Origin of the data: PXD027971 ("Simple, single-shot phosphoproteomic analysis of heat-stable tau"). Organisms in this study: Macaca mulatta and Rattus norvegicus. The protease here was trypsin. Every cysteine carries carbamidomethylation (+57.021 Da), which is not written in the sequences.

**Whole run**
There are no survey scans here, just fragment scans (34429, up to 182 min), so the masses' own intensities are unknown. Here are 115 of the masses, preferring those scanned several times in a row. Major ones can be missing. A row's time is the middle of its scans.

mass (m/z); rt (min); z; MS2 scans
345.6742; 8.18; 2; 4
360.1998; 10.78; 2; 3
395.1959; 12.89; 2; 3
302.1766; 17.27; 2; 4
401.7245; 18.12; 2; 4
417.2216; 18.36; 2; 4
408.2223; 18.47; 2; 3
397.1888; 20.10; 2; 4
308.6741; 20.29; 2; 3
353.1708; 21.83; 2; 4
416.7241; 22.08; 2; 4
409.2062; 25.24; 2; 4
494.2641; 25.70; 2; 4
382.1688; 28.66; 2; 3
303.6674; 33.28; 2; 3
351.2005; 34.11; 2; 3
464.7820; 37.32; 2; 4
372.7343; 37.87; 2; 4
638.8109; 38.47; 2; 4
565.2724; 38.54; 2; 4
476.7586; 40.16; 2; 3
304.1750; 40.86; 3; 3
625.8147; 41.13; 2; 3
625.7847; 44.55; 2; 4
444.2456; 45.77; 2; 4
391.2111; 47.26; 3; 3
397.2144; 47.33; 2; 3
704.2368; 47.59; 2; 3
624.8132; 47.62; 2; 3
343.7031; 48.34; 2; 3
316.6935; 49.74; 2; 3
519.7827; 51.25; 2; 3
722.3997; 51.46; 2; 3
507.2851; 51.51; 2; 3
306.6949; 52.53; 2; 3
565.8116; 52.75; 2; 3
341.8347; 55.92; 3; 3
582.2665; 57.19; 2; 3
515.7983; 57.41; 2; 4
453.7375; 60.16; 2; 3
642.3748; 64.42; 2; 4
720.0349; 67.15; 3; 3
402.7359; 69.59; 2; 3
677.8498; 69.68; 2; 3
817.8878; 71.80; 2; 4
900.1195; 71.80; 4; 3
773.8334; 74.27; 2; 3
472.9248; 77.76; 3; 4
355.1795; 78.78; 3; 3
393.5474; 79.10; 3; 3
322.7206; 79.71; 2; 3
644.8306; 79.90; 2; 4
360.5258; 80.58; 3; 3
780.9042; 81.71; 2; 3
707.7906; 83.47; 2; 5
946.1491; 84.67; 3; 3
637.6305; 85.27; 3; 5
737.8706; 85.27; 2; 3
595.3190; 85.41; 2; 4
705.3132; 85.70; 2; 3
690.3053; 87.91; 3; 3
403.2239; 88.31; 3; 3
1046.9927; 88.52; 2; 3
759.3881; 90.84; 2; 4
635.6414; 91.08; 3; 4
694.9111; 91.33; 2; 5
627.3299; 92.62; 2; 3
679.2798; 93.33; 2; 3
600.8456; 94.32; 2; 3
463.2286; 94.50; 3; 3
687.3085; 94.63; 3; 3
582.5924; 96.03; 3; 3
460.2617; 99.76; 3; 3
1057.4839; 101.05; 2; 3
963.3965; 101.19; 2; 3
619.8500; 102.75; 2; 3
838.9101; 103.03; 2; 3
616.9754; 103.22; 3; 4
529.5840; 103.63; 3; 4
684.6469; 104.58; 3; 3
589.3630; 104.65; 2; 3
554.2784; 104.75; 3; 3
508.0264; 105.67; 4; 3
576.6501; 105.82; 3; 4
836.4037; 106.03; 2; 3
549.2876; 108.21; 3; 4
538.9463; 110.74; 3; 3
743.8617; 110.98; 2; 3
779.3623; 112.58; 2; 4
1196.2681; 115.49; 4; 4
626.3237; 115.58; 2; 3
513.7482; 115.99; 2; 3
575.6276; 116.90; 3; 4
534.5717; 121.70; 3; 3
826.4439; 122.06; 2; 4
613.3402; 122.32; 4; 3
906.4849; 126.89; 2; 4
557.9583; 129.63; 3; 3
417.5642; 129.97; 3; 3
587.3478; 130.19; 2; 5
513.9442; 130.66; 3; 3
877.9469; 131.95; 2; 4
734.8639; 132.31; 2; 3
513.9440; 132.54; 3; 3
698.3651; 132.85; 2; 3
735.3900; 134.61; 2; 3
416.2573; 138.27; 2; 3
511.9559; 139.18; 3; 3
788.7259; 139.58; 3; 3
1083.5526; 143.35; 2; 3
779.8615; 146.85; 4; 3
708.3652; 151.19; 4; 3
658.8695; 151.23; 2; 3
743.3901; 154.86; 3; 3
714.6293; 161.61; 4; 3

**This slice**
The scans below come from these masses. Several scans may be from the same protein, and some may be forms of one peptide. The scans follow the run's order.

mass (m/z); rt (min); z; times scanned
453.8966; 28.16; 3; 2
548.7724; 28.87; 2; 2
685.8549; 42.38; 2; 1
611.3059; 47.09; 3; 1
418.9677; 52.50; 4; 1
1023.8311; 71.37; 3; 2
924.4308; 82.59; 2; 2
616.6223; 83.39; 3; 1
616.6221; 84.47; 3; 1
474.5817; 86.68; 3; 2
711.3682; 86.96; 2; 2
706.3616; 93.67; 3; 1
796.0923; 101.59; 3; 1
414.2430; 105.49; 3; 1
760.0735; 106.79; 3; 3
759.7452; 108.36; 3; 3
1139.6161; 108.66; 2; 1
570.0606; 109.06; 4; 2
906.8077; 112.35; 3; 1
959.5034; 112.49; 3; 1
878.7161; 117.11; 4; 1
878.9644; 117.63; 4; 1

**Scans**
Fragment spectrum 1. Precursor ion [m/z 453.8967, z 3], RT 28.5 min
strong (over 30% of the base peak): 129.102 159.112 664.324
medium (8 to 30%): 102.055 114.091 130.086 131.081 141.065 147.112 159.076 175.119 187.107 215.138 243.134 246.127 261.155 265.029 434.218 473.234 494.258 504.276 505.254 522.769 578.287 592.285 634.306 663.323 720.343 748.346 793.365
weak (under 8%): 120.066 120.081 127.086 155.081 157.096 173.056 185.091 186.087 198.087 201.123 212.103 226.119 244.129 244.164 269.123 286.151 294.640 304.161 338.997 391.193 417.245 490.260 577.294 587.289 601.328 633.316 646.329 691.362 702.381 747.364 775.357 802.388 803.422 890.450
Possible peptides:
1. SVEGPSTTKPDNK | 99%
Source protein: Microtubule associated protein 6 (MAP6, A0A5F8AFI8)
Peak labels:
a2 159.112
y1-H2O 129.102
b2 187.107
y2 261.155
y4 473.234
y1 147.112
y2++ 131.081
y10++ 522.769
y11-H2O++ 578.287
y9++ 494.258
y1-NH3 130.086
Imm-E 102.055
y11++ 587.289
y6 702.381
y8 890.450
y7 803.422
y5 601.328
y2-NH3 244.129

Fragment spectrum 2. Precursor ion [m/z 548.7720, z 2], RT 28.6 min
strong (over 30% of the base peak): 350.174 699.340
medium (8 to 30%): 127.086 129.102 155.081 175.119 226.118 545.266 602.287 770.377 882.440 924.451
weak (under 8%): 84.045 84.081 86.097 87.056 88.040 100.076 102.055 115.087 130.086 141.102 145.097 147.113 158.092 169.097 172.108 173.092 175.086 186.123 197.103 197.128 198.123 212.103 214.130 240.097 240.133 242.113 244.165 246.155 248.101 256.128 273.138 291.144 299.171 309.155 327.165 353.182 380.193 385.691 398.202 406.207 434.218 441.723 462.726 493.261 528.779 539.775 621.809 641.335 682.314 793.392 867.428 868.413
Possible peptides:
1. ATGPAPGPSGER | 99%
Source protein: Microtubule associated protein 6 (MAP6, A0A5F8AFI8)
Peak labels:
y7 699.340
y7++ 350.174
b2-H2O 155.081
y1 175.119
internal GPA 226.118
y6 602.287
y8 770.377
y5 545.266
y10 924.451
y9 867.428
b5-H2O 380.193
internal PA 169.097
b3-H2O 212.103
a2 145.097
b4 327.165
internal TGP 256.128
internal PA-CO 141.102
b4-H2O 309.155
Imm-E-H2O 84.045
b2 173.092
Imm-E 102.055
a4 299.171
b5 398.202
y7-NH3 682.314
y1-NH3 158.092
y9++ 434.218
internal GPS 242.113
y8++ 385.691
y10++ 462.726

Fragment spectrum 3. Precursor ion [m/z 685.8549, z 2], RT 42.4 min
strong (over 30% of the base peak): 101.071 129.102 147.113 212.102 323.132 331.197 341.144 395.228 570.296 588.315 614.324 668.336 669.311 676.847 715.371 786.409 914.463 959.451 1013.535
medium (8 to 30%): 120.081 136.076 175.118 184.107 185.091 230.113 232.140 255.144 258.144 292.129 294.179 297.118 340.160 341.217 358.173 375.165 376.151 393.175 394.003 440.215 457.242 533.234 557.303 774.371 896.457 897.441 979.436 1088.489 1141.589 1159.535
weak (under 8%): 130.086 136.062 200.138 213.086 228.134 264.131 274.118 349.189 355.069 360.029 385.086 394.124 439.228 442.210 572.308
Possible peptides:
1. QTQVQATGPEVGR | 99%
Source protein: Microtubule associated protein 6 (MAP6, A0A5F8AFI8)
Peak labels:
y9 914.463
y8 786.409
y7 715.371
b2-H2O 212.102
y6 614.324
a1 101.071
y10 1013.535
b3-NH3 341.144
p-H2O++ 676.847
y1 175.118
y2 232.140
b2 230.113
y11 1141.589
b3-H2O 340.160
y9-NH3 897.441
b3 358.173
b4-NH3 440.215
y5 557.303
y9-H2O 896.457
b4 457.242
internal QV 228.134
b4-H2O 439.228
b2-NH3 213.086
internal QV-CO 200.138

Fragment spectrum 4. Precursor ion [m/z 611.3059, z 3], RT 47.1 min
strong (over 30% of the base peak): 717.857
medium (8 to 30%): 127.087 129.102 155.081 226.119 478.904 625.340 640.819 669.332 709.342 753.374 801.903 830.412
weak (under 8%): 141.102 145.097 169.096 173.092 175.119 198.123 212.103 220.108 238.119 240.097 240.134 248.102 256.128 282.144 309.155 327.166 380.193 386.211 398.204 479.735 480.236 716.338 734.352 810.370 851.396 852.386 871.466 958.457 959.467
Compared with scan 2, the neutral mass is about 735.37 Da heavier. Recurring here: that scan's b2, b4, b5 and y1. Moved by the same mass, divided by the ion's charge: scan 2's y7++ to 717.857 (y15++ here), y8++ to 753.374 (y16++ here), y9++ to 801.903 (y17++ here), y10++ to 830.412 (y18++ here).
Possible peptides:
1. ATGPAPGPSGEREPAAGPGR | 90%
Source protein: Microtubule associated protein 6 (MAP6, A0A5F8AFI8)
Peak labels:
y15++ 717.857
b2-H2O 155.081
y18++ 830.412
y16++ 753.374
y14++ 669.332
internal GPA 226.119
y17++ 801.903
y7 625.340
y13++ 640.819
y15-NH3++ 709.342
a2 145.097
internal TGP 256.128
b3-H2O 212.103
internal PA 169.096
b5-H2O 380.193
internal PA-CO 141.102
b4 327.166
b4-H2O 309.155
b2 173.092
b5 398.204
internal TGP-H2O 238.119
y1 175.119
internal PAA 240.134
y4 386.211

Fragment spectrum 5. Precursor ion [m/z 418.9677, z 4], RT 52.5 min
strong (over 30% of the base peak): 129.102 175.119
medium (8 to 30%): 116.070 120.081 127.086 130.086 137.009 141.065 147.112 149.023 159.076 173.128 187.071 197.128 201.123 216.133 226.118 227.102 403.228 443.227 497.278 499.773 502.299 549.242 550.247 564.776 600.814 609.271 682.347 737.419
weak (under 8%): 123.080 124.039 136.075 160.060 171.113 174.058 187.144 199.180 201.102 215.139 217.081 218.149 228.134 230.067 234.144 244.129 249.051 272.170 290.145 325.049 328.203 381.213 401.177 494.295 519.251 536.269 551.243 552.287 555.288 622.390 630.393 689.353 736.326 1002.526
Possible peptides:
1. GEASKPTAADN[+0.9840]KVIDR | 90%
Source protein: Microtubule associated protein 6 (MAP6, A0A5F8AFI8)
Peak labels:
y1 175.119
a2 159.076
y4 502.299
y3 403.228
y11++ 600.814
b2 187.071
internal TAA-H2O 226.118
y5 630.393
y2 290.145
y9 1002.526
internal TAA 244.129
y10++ 552.287

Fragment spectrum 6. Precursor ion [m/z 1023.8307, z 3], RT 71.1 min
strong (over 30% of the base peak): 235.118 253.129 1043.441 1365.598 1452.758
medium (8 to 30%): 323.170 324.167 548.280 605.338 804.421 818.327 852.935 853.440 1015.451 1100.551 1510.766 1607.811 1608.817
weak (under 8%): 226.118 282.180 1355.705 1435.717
Possible peptides:
1. YSEATEHPGAPPQPPPPQQQQAQPALAPH | 90%
Source protein: Microtubule associated protein 6 (MAP6, A0A5F8AFI8)
Peak labels:
b13 1365.598
b10 1043.441
y2 253.129
y2-H2O 235.118
y6 605.338
y14 1510.766
y16++ 13C 853.440
internal PPQ 323.170
y8 804.421
internal PPPQQ 548.280
y15 13C 1608.817
y16++ 852.935
y15 1607.811
y3 324.167
b7 818.327
internal PQ 226.118
internal PAL 282.180

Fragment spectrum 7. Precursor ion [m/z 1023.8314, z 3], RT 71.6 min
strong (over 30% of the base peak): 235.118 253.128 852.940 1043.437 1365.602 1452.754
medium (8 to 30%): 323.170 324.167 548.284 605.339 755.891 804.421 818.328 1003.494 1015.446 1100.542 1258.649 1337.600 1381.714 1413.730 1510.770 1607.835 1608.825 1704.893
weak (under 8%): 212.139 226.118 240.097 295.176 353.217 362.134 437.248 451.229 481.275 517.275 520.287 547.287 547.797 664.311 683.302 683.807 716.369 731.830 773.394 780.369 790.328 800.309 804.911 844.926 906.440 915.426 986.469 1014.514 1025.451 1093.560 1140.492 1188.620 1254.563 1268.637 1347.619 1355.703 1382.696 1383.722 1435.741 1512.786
The same precursor as scan 6. Shared peaks include scan 6's b10, b13, y2, y3, y6, y14, y15 and y16++.
Possible peptides:
1. YSEATEHPGAPPQPPPPQQQQAQPALAPH | 90%
Source protein: Microtubule associated protein 6 (MAP6, A0A5F8AFI8)
Peak labels:
b13 1365.602
y2 253.128
b10 1043.437
y2-H2O 235.118
y16++ 852.940
y14 1510.770
y6 605.339
b7 818.328
y3 324.167
internal PPPQQ 548.284
internal PPQ 323.170
y15 13C 1608.825
a13 1337.600
y15 1607.835
y13 1413.730
y14++ 755.891
a10 1015.446
y16 1704.893
y4 437.248
a7 790.328
internal PQ 226.118
internal PPQQ 451.229
b11 1140.492
b3-H2O 362.134
internal PPQPP 517.275
y7-NH3 716.369
b13++ 13C 683.807
y11 1188.620
b14++ 731.830
b7-H2O 800.309
internal PALA 353.217
b13++ 683.302

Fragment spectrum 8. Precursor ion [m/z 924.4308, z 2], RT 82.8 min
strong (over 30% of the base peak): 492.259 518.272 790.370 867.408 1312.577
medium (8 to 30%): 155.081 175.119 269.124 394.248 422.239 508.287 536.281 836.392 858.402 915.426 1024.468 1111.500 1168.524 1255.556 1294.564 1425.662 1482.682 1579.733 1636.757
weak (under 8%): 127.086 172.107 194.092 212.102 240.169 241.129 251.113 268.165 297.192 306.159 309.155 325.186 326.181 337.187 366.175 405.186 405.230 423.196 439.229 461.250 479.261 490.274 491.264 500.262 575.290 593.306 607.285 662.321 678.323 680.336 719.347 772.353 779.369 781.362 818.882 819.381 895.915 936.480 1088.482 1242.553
Possible peptides:
1. GGPGPGLGSGSTSGTADSVMR | 99%
Source protein: Microtubule associated protein 6 (MAP6, A0A5F8AFI8)
Peak labels:
y14 1312.577
y19++ 867.408
y17++ 790.370
b7-H2O 518.272
y4 492.259
y12 1168.524
y13 1255.556
y17 1579.733
y18 1636.757
y15 1425.662
b7 536.281
y10 1024.468
y11 1111.500
b4 269.124
p-H2O++ 915.426
a7 508.287
y16 1482.682
y8 836.392
y19-H2O++ 858.402
internal GP 155.081
y1 175.119
internal PGPGL 422.239
y14-H2O 1294.564
b6-H2O 405.186
b6 423.196
b3 212.102
b3-H2O 194.092
y17-H2O++ 781.362
b8-H2O 575.290
internal GPGP 309.155
b5 366.175
y6 678.323
y5 607.285
b9-H2O 662.321
internal PGPGLG 479.261
a4 241.129
b4-H2O 251.113
y2 306.159
b8 593.306
internal PGL 268.165
internal GPGL 325.186
y18++ 13C 819.381
y7 779.369
y18++ 818.882
y20++ 895.915
b9 680.336
internal GP-CO 127.086
b10-H2O 719.347
y3 405.230

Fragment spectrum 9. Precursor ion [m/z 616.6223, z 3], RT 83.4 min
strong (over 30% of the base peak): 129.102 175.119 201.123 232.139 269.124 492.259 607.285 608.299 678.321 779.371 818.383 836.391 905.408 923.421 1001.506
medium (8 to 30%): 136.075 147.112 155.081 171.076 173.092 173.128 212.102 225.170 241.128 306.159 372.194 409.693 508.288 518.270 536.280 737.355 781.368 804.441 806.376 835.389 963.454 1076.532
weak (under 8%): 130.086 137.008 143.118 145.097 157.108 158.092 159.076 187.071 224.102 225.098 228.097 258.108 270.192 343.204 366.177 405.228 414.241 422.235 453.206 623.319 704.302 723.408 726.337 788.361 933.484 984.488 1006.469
The same neutral mass as scan 8, in a different charge state. Recurring here: that scan's y1, y2, y3, y4, y5, y6, y7 and y8.
Possible peptides:
1. GGPGPGLGSGSTSGTADSVMR | 99%
Source protein: Microtubule associated protein 6 (MAP6, A0A5F8AFI8)
Peak labels:
y5 607.285
y8 836.391
y4 492.259
y6 678.321
y9 923.421
y1 175.119
y9-H2O 905.408
y7 779.371
b4 269.124
y8-H2O 818.383
b7-H2O 518.270
b3 212.102
b7 536.280
internal GP 155.081
y2 306.159
b10 737.355
a4 241.128
b11-H2O 806.376
y17-H2O++ 781.368
a7 508.288
y8-H2O++ 409.693
internal TA 173.092
y1-NH3 158.092
b5 366.177
y3 405.228
y10-H2O 1006.469
internal AD 187.071
y1-H2O 157.108
y9-H2O++ 453.206
internal TA-CO 145.097
internal GT 159.076

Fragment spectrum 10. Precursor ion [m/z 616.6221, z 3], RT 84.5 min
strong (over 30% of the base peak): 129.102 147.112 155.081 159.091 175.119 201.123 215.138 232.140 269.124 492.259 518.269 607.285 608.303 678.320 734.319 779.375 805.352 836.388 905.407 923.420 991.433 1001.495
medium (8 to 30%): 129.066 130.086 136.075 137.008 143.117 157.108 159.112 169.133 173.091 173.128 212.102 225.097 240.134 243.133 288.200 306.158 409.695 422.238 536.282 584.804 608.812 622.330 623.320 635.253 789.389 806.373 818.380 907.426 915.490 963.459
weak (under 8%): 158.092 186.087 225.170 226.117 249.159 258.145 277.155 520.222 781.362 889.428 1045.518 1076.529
Same precursor as scan 9. The peaks in common include scan 9's y1, y2, y4, y5, y6, y7, y8 and y9.
Possible peptides:
1. GGPGPGLGSGSTSGTADSVMR | 99%
Source protein: Microtubule associated protein 6 (MAP6, A0A5F8AFI8)
Peak labels:
y5 607.285
y4 492.259
y6 678.320
y8 836.388
y1 175.119
y9-H2O 905.407
b4 269.124
internal GP 155.081
y7 779.375
y9 923.420
b7-H2O 518.269
y8-H2O 818.380
b3 212.102
y2 306.158
b7 536.282
b11-H2O 806.373
b12-H2O 907.426
y1-H2O 157.108
internal PGPGL 422.238
internal TA 173.091
internal LGS-H2O 240.134
y8-H2O++ 409.695
internal LGS 258.145
y1-NH3 158.092
y17-H2O++ 781.362

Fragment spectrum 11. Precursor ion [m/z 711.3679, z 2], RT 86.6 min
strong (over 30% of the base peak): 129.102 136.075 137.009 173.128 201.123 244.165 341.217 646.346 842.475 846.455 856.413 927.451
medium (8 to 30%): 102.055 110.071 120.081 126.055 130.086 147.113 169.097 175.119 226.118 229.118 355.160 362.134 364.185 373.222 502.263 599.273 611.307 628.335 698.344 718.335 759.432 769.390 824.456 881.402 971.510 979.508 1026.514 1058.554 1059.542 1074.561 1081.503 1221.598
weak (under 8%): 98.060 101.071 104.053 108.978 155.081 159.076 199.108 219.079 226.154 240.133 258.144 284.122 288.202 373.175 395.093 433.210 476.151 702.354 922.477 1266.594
Possible peptides:
1. SLYSEPFKEPPK | 99%
Source protein: Microtubule associated protein 6 (MAP6, A0A5F8AFI8)
Peak labels:
y3 341.217
b2 201.123
a2 173.128
Imm-Y 136.075
y1-H2O 129.102
y7 842.475
y2 244.165
y1 147.113
y9 1058.554
y6++ 373.222
internal EPFK 502.263
Imm-F 120.081
y10 1221.598
b9 1081.503
y10++ 611.307
y1-NH3 130.086
Imm-E 102.055
y8 971.510
b3 364.185
y7-H2O 824.456
y2-H2O 226.154
internal KE 258.144
internal KE-H2O 240.133
b4-H2O 433.210
p-H2O++ 702.354

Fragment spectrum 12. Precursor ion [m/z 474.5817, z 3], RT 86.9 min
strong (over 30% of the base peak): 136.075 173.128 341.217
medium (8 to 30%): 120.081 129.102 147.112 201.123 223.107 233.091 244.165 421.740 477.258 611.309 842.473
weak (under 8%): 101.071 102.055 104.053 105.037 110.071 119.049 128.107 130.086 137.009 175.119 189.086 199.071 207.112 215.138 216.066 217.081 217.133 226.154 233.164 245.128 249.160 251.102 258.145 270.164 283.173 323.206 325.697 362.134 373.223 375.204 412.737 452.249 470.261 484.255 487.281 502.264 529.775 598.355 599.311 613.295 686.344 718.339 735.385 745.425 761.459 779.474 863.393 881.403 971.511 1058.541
Same neutral mass as scan 11, in a different charge state and at about the same time. Shared peaks include that scan's b2, y1, y2, y3, y7, y8, y9 and y10++.
Possible peptides:
1. SLYSEPFKEPPK | 99%
Source protein: Microtubule associated protein 6 (MAP6, A0A5F8AFI8)
Peak labels:
a2 173.128
Imm-Y 136.075
y3 341.217
y7 842.473
y1-H2O 129.102
y7++ 421.740
y2 244.165
internal YS-H2O 233.091
b2 201.123
Imm-F 120.081
y1 147.112
internal YS-CO 223.107
y10++ 611.309
y8-H2O++ 477.258
internal YS 251.102
Imm-E 102.055
internal EPFK 502.264
internal SE-CO 189.086
y9++ 529.775
internal SE 217.081
y9 1058.541
y6 745.425
internal PFK 373.223
y1-NH3 130.086
y3-H2O 323.206
y4-H2O 452.249
y5 598.355
y4 470.261
internal SE-H2O 199.071
internal PF 245.128
y2-H2O 226.154
internal PF-CO 217.133
y7-H2O++ 412.737
internal KE 258.145
y8 971.511

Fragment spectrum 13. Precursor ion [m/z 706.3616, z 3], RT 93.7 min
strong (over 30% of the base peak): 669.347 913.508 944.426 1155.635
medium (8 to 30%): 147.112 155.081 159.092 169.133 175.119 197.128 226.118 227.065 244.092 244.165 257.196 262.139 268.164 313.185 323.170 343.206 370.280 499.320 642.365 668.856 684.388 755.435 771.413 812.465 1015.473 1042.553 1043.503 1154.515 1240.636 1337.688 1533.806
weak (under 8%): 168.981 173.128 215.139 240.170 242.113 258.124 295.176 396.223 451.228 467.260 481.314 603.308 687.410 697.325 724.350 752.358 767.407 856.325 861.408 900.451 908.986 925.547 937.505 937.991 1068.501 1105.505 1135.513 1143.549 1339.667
Possible peptides:
1. DQGPSVPVPPKN[+0.9840]ESPMIPAR | 99%
Source protein: Microtubule associated protein 6 (MAP6, A0A5F8AFI8)
Peak labels:
y12++ 669.347
y12 1337.688
y9 1015.473
y1 175.119
b2 244.092
y14 1533.806
y6 684.388
y3 343.206
y11 1240.636
y7 771.413
b2-NH3 227.065
internal GPS 242.113
y8 900.451
y18++ 937.505
y17++ 908.986
y14++ 767.407

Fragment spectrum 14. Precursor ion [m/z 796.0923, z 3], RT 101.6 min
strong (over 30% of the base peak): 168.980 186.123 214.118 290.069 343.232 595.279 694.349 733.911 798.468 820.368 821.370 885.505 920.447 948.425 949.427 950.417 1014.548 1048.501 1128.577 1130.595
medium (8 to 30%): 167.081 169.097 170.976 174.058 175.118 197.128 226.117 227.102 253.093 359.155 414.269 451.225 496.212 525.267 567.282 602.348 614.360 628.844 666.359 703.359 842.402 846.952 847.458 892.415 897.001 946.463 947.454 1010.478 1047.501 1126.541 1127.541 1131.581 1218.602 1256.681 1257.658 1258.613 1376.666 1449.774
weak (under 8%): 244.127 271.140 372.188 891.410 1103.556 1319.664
Possible peptides:
1. DKDHVVPEPLKNESPVTSAPVK | 99%
Source protein: Microtubule associated protein 6 (MAP6, A0A5F8AFI8)
Peak labels:
b6 694.349
y8 798.468
y11 1128.577
y3 343.232
b5 595.279
y9 885.505
y10 1014.548
b8 920.447
y14++ 733.911
b2-H2O 226.117
internal DHVV 451.225
y12++ 628.844
b4 496.212
y4 414.269
b2-NH3 227.102
y12 1256.681
a5 567.282
y6 602.348
y16++ 846.952
b3 359.155
y14-NH3 1449.774
b2 244.127
internal KNE 372.188

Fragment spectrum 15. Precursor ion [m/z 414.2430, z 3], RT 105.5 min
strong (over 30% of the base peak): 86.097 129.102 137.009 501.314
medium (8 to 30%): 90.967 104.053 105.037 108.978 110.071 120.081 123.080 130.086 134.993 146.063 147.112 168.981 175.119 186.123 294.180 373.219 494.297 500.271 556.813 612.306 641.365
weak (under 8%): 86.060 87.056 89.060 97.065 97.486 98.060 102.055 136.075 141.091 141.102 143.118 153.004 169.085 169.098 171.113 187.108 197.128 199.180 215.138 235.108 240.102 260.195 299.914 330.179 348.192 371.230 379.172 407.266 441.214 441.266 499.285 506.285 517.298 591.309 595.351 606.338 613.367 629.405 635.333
Possible peptides:
1. KTSASHKPTRK | 98%
Source protein: Microtubule associated protein 6 (MAP6, A0A5F8AFI8)
Peak labels:
y1-H2O 129.102
y4 501.314
y1 147.112
Imm-H 110.071
y10++ 556.813
y1-NH3 130.086
b6 612.306
y5 629.405
y9++ 506.285

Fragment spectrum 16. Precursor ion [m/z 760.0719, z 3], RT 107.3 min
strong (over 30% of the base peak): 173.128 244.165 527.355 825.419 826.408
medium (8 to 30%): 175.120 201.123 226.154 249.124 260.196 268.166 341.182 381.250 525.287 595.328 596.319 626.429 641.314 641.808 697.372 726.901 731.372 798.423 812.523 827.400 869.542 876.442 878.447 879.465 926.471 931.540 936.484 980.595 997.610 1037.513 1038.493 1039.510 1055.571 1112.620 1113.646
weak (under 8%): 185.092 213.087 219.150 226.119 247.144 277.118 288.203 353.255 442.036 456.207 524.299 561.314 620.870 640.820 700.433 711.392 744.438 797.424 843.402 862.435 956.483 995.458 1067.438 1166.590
Possible peptides:
1. N[+0.9840]RGPVATEPDKDQGSVVPGLLK | 90%
Source protein: Microtubule associated protein 6 (MAP6, A0A5F8AFI8)
Peak labels:
y5 527.355
b8 826.408
b10 1038.493
y9 869.542
y11 1112.620
y2 260.196
internal PVA 268.166
internal PDK 341.182
y14++ 726.901
b17++ 876.442
b6 596.319
b12++ 641.314
b5 525.287
y10 997.610
y6 626.429
b7 697.372
y8 812.523
internal PGLL 381.250
y10-NH3 980.595
internal PD 213.087
y12++ 620.870
b11 1166.590
internal PD-CO 185.092

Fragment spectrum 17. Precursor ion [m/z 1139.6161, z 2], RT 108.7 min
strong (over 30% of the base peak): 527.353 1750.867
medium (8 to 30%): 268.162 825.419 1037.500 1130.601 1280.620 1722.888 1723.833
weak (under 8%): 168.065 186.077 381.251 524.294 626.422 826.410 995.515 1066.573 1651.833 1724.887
Possible peptides:
1. NRGPVATEPDKDQGSVVPGLLK isolated at M+1 | 90%
Source protein: Microtubule associated protein 6 (MAP6, A0A5F8AFI8)
Peak labels:
y5 527.353
b17 1750.867
b8 825.419
b10 1037.500
b12 1280.620
p-NH3++ 1130.601
b16++ 826.410
y6 626.422
b5 524.294
internal PGLL 381.251

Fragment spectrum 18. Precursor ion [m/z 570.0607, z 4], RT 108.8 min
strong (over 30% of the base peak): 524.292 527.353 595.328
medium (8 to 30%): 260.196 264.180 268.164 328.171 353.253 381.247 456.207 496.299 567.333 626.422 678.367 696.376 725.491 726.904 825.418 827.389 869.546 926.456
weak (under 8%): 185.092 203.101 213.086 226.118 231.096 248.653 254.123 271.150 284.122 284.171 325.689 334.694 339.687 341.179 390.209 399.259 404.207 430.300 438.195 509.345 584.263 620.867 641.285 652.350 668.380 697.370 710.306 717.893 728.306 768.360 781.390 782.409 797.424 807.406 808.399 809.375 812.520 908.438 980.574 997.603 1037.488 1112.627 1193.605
Relative to scan 16, this peptide measures about 0.98 Da lighter. Recurring here: scan 16's y5, y6, y8, y9, y10, y11, y12++ and y14++. Shifted by that mass: scan 16's b6 to 595.328, b7 to 696.376, b8 to 825.418.
Possible peptides:
1. NRGPVATEPDKDQGSVVPGLLK | 99%
Source protein: Microtubule associated protein 6 (MAP6, A0A5F8AFI8)
Peak labels:
y5 527.353
b6 595.328
b5 524.292
b8 825.418
y14++ 726.904
internal PVA 268.164
y6 626.422
b7 696.376
b3 328.171
y2 260.196
a6 567.333
internal PGLL 381.247
y5++ 264.180
a5 496.299
y9 869.546
y7 725.491
internal PDKD 456.207
y11 1112.627
internal PDK 341.179
b8-H2O++ 404.207
b2 271.150
internal PD 213.086
a8 797.424
internal PDKDQG 641.285
internal TE-CO 203.101
y4 430.300
b7-H2O++ 339.687
y12++ 620.867
b10 1037.488
y14-H2O++ 717.893
internal PDKDQ 584.263
a7 668.380
internal TE 231.096
b2-NH3 254.123
internal PD-CO 185.092
y10 997.603
b8-NH3 808.399
b8-H2O 807.406
y10-NH3 980.574
b15-NH3++ 768.360
y8 812.520

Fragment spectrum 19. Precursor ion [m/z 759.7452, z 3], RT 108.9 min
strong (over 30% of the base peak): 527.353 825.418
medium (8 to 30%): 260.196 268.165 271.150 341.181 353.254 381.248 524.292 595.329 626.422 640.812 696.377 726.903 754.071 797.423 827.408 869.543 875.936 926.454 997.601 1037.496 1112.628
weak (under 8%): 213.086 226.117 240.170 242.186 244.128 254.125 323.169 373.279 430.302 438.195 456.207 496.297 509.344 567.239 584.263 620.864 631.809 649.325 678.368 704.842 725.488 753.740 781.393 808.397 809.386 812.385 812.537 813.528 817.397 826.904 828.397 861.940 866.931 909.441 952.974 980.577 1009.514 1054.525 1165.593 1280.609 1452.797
Same neutral mass as scan 18, at another charge and at about the same time. Shared peaks include scan 18's y5, y6, y7, y9, y10, y11, y12++ and y14++.
Possible peptides:
1. NRGPVATEPDKDQGSVVPGLLK | 99%
Source protein: Microtubule associated protein 6 (MAP6, A0A5F8AFI8)
Peak labels:
b8 825.418
y5 527.353
b10 1037.496
y9 869.543
internal PVA 268.165
y2 260.196
b7 696.377
b12++ 640.812
b6 595.329
y11 1112.628
b5 524.292
y14++ 726.903
a8 797.423
internal PDK 341.181
y6 626.422
internal PGLL 381.248
y10 997.601
b17++ 875.936
p-NH3+++ 754.071
b2 271.150
internal PDKD 456.207
y10-NH3 980.577
b12-H2O++ 631.809
b20++ 1009.514
b13++ 704.842
b19++ 952.974
b12 1280.609
b2-NH3 254.125
b8-NH3 808.397
b11 1165.593
b17-H2O++ 866.931
y12++ 620.864
internal PD 213.086
y4 430.302
y14 1452.797
internal DK 244.128
y3 373.279
b16-H2O++ 817.397
y7 725.488
p-H2O+++ 753.740
a5 496.297
y2-H2O 242.186
internal PDKDQ 584.263

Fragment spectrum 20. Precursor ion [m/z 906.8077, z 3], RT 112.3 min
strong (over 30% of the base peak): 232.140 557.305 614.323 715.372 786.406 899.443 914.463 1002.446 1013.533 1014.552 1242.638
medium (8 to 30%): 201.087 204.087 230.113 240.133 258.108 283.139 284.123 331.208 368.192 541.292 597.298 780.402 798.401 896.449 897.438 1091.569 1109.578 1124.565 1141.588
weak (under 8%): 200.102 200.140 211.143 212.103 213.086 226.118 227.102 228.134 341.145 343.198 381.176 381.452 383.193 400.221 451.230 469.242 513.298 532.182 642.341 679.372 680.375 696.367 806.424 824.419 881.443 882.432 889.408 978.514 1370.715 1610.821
Compared with scan 3, the neutral mass is about 1347.71 Da heavier. Shared peaks include that scan's y2, y5, y6, y7, y8, y9, y10 and y11.
Possible peptides:
1. AEGLGLEQTPLPAAQTQVQATGPEVGR | 99%
Source protein: Microtubule associated protein 6 (MAP6, A0A5F8AFI8)
Peak labels:
y9 914.463
y8 786.406
y7 715.372
y6 614.323
y10 1013.533
y2 232.140
y5 557.305
b9 899.443
y12 1242.638
b11 1109.578
y3 331.208
internal PAAQ 368.192
y11 1141.588
b3 258.108
y9-NH3 897.438
a3 230.113
y9-H2O 896.449
b6 541.292
b8 798.401
b2 201.087
y6-NH3 597.298
internal PAA 240.133
b11-H2O 1091.569
internal GPE 284.123
y11-NH3 1124.565
internal QV 228.134
b9-H2O 881.443
internal GPEV 383.193
internal AQ 200.102
internal PE 227.102
a6 513.298
internal QV-CO 200.140
internal PAAQT 469.242
internal PL 211.143

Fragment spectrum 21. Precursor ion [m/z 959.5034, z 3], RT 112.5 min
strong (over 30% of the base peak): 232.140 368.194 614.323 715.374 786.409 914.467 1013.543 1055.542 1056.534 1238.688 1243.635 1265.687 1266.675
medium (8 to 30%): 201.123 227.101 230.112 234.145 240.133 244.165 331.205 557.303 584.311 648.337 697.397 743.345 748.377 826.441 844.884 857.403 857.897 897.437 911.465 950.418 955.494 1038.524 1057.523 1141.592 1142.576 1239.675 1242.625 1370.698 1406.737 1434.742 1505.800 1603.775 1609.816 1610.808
Possible peptides:
1. RAEGLGLEQ[+0.9840]TPLPAAQTQVQATGPEVGR isolated at M+1 | 90%
Source protein: Microtubule associated protein 6 (MAP6, A0A5F8AFI8)
Peak labels:
b12 1266.675
y6 614.323
y9 914.467
y8 786.409
y10 1013.543
y7 715.374
b10 1056.534
y12 13C 1243.635
y2 232.140
internal PAAQ 368.194
y16 13C 1610.808
y11 1141.592
y5 557.303
b7 697.397
y13 1370.698
b8 826.441
internal PAA 240.133
y9-NH3 897.437
internal QT 230.112
y16 1609.816
y12 1242.625
b14 1434.742
y3 331.205
b15 1505.800
b10-H2O 1038.524
b9 955.494
b6 584.311
y15-NH3++ 748.377
internal PE 227.101

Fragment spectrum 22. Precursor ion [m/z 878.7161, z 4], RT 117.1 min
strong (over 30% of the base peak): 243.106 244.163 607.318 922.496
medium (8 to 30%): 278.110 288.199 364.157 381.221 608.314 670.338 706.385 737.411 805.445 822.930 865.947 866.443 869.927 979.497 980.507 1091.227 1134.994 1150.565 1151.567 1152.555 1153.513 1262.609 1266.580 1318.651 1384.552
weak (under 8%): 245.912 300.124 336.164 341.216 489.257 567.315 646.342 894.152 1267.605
Possible peptides:
1. NQGSMVSEPVKNQGLVISGPVKDQDVVVPEHPK | 90%
Source protein: a variant or close relative of Microtubule associated protein 6 (MAP6, A0A5F8AFI8)
Peak labels:
y5 607.318
y17++ 922.496
y2 244.163
b2 243.106
y7 805.445
y6 706.385
y16++ 13C 866.443
y3 381.221
y11 1262.609
y16++ 865.947
internal PEH 364.157
internal PVKNQ 567.315
b3 300.124

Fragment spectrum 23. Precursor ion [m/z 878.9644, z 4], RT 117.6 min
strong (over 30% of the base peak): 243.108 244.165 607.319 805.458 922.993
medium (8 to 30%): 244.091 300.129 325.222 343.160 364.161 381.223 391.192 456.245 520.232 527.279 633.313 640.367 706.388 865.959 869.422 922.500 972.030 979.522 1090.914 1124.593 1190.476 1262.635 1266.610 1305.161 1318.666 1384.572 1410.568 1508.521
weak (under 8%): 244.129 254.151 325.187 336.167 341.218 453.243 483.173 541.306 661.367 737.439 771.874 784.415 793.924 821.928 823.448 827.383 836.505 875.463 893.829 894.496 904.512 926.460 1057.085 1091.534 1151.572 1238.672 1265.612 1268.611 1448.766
Possible peptides:
1. NQGSMVSEPVKNQGLVISGPVKDQDVVVPEHPK isolated at M+1 | 80%
2. NQGSMVSEPVKN[+0.9840]QGLVISGPVKDQDVVVPEHPK | 10%
Source protein: a variant or close relative of Microtubule associated protein 6 (MAP6, A0A5F8AFI8)
Peak labels (first sequence):
y5 607.319
b2 243.108
y17++ 13C 922.993
y2 244.165
y7 805.458
y17++ 922.500
y6 706.388
internal QDV 343.160
y16++ 865.959
internal DQ 244.091
y11 1262.635
y18++ 972.030
internal PEH 364.161
internal PVK 325.222
b3 300.129
y3 381.223
y14++ 793.924
y25+++ 893.829
y20++ 1057.085
b18-NH3++ 926.460
internal KD 244.129
internal GPV 254.151

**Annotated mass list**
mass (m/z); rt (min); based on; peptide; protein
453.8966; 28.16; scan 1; SVEGPSTTKPDNK; MAP6
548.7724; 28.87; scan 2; ATGPAPGPSGER; MAP6
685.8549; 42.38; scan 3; QTQVQATGPEVGR; MAP6
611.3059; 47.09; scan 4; ATGPAPGPSGEREPAAGPGR; MAP6
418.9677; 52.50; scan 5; GEASKPTAADN[+0.9840]KVIDR; MAP6
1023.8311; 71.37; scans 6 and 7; YSEATEHPGAPPQPPPPQQQQAQPALAPH; MAP6
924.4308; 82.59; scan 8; GGPGPGLGSGSTSGTADSVMR; MAP6
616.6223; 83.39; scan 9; GGPGPGLGSGSTSGTADSVMR; MAP6
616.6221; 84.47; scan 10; GGPGPGLGSGSTSGTADSVMR; MAP6
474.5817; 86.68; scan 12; SLYSEPFKEPPK; MAP6
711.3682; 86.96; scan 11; SLYSEPFKEPPK; MAP6
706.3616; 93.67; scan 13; DQGPSVPVPPKN[+0.9840]ESPMIPAR; MAP6
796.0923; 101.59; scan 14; DKDHVVPEPLKNESPVTSAPVK; MAP6
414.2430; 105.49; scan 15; KTSASHKPTRK; MAP6
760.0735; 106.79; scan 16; N[+0.9840]RGPVATEPDKDQGSVVPGLLK; MAP6
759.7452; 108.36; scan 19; NRGPVATEPDKDQGSVVPGLLK; MAP6
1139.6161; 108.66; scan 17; NRGPVATEPDKDQGSVVPGLLK isolated at M+1; MAP6
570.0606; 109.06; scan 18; NRGPVATEPDKDQGSVVPGLLK; MAP6
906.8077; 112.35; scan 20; AEGLGLEQTPLPAAQTQVQATGPEVGR; MAP6
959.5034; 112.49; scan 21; RAEGLGLEQ[+0.9840]TPLPAAQTQVQATGPEVGR isolated at M+1; MAP6
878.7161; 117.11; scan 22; NQGSMVSEPVKNQGLVISGPVKDQDVVVPEHPK; a variant or close relative of MAP6
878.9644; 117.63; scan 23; NQGSMVSEPVKNQGLVISGPVKDQDVVVPEHPK isolated at M+1 (uncertain); a variant or close relative of MAP6

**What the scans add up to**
- Scans 1, 2, 3, 4, 5, 6, 7, 8, 9, 10, 11, 12, 13, 14, 15, 16, 17, 18, 19, 20, 21, 22 and 23: 15 peptides of Microtubule associated protein 6 (MAP6, A0A5F8AFI8) or of its close relatives.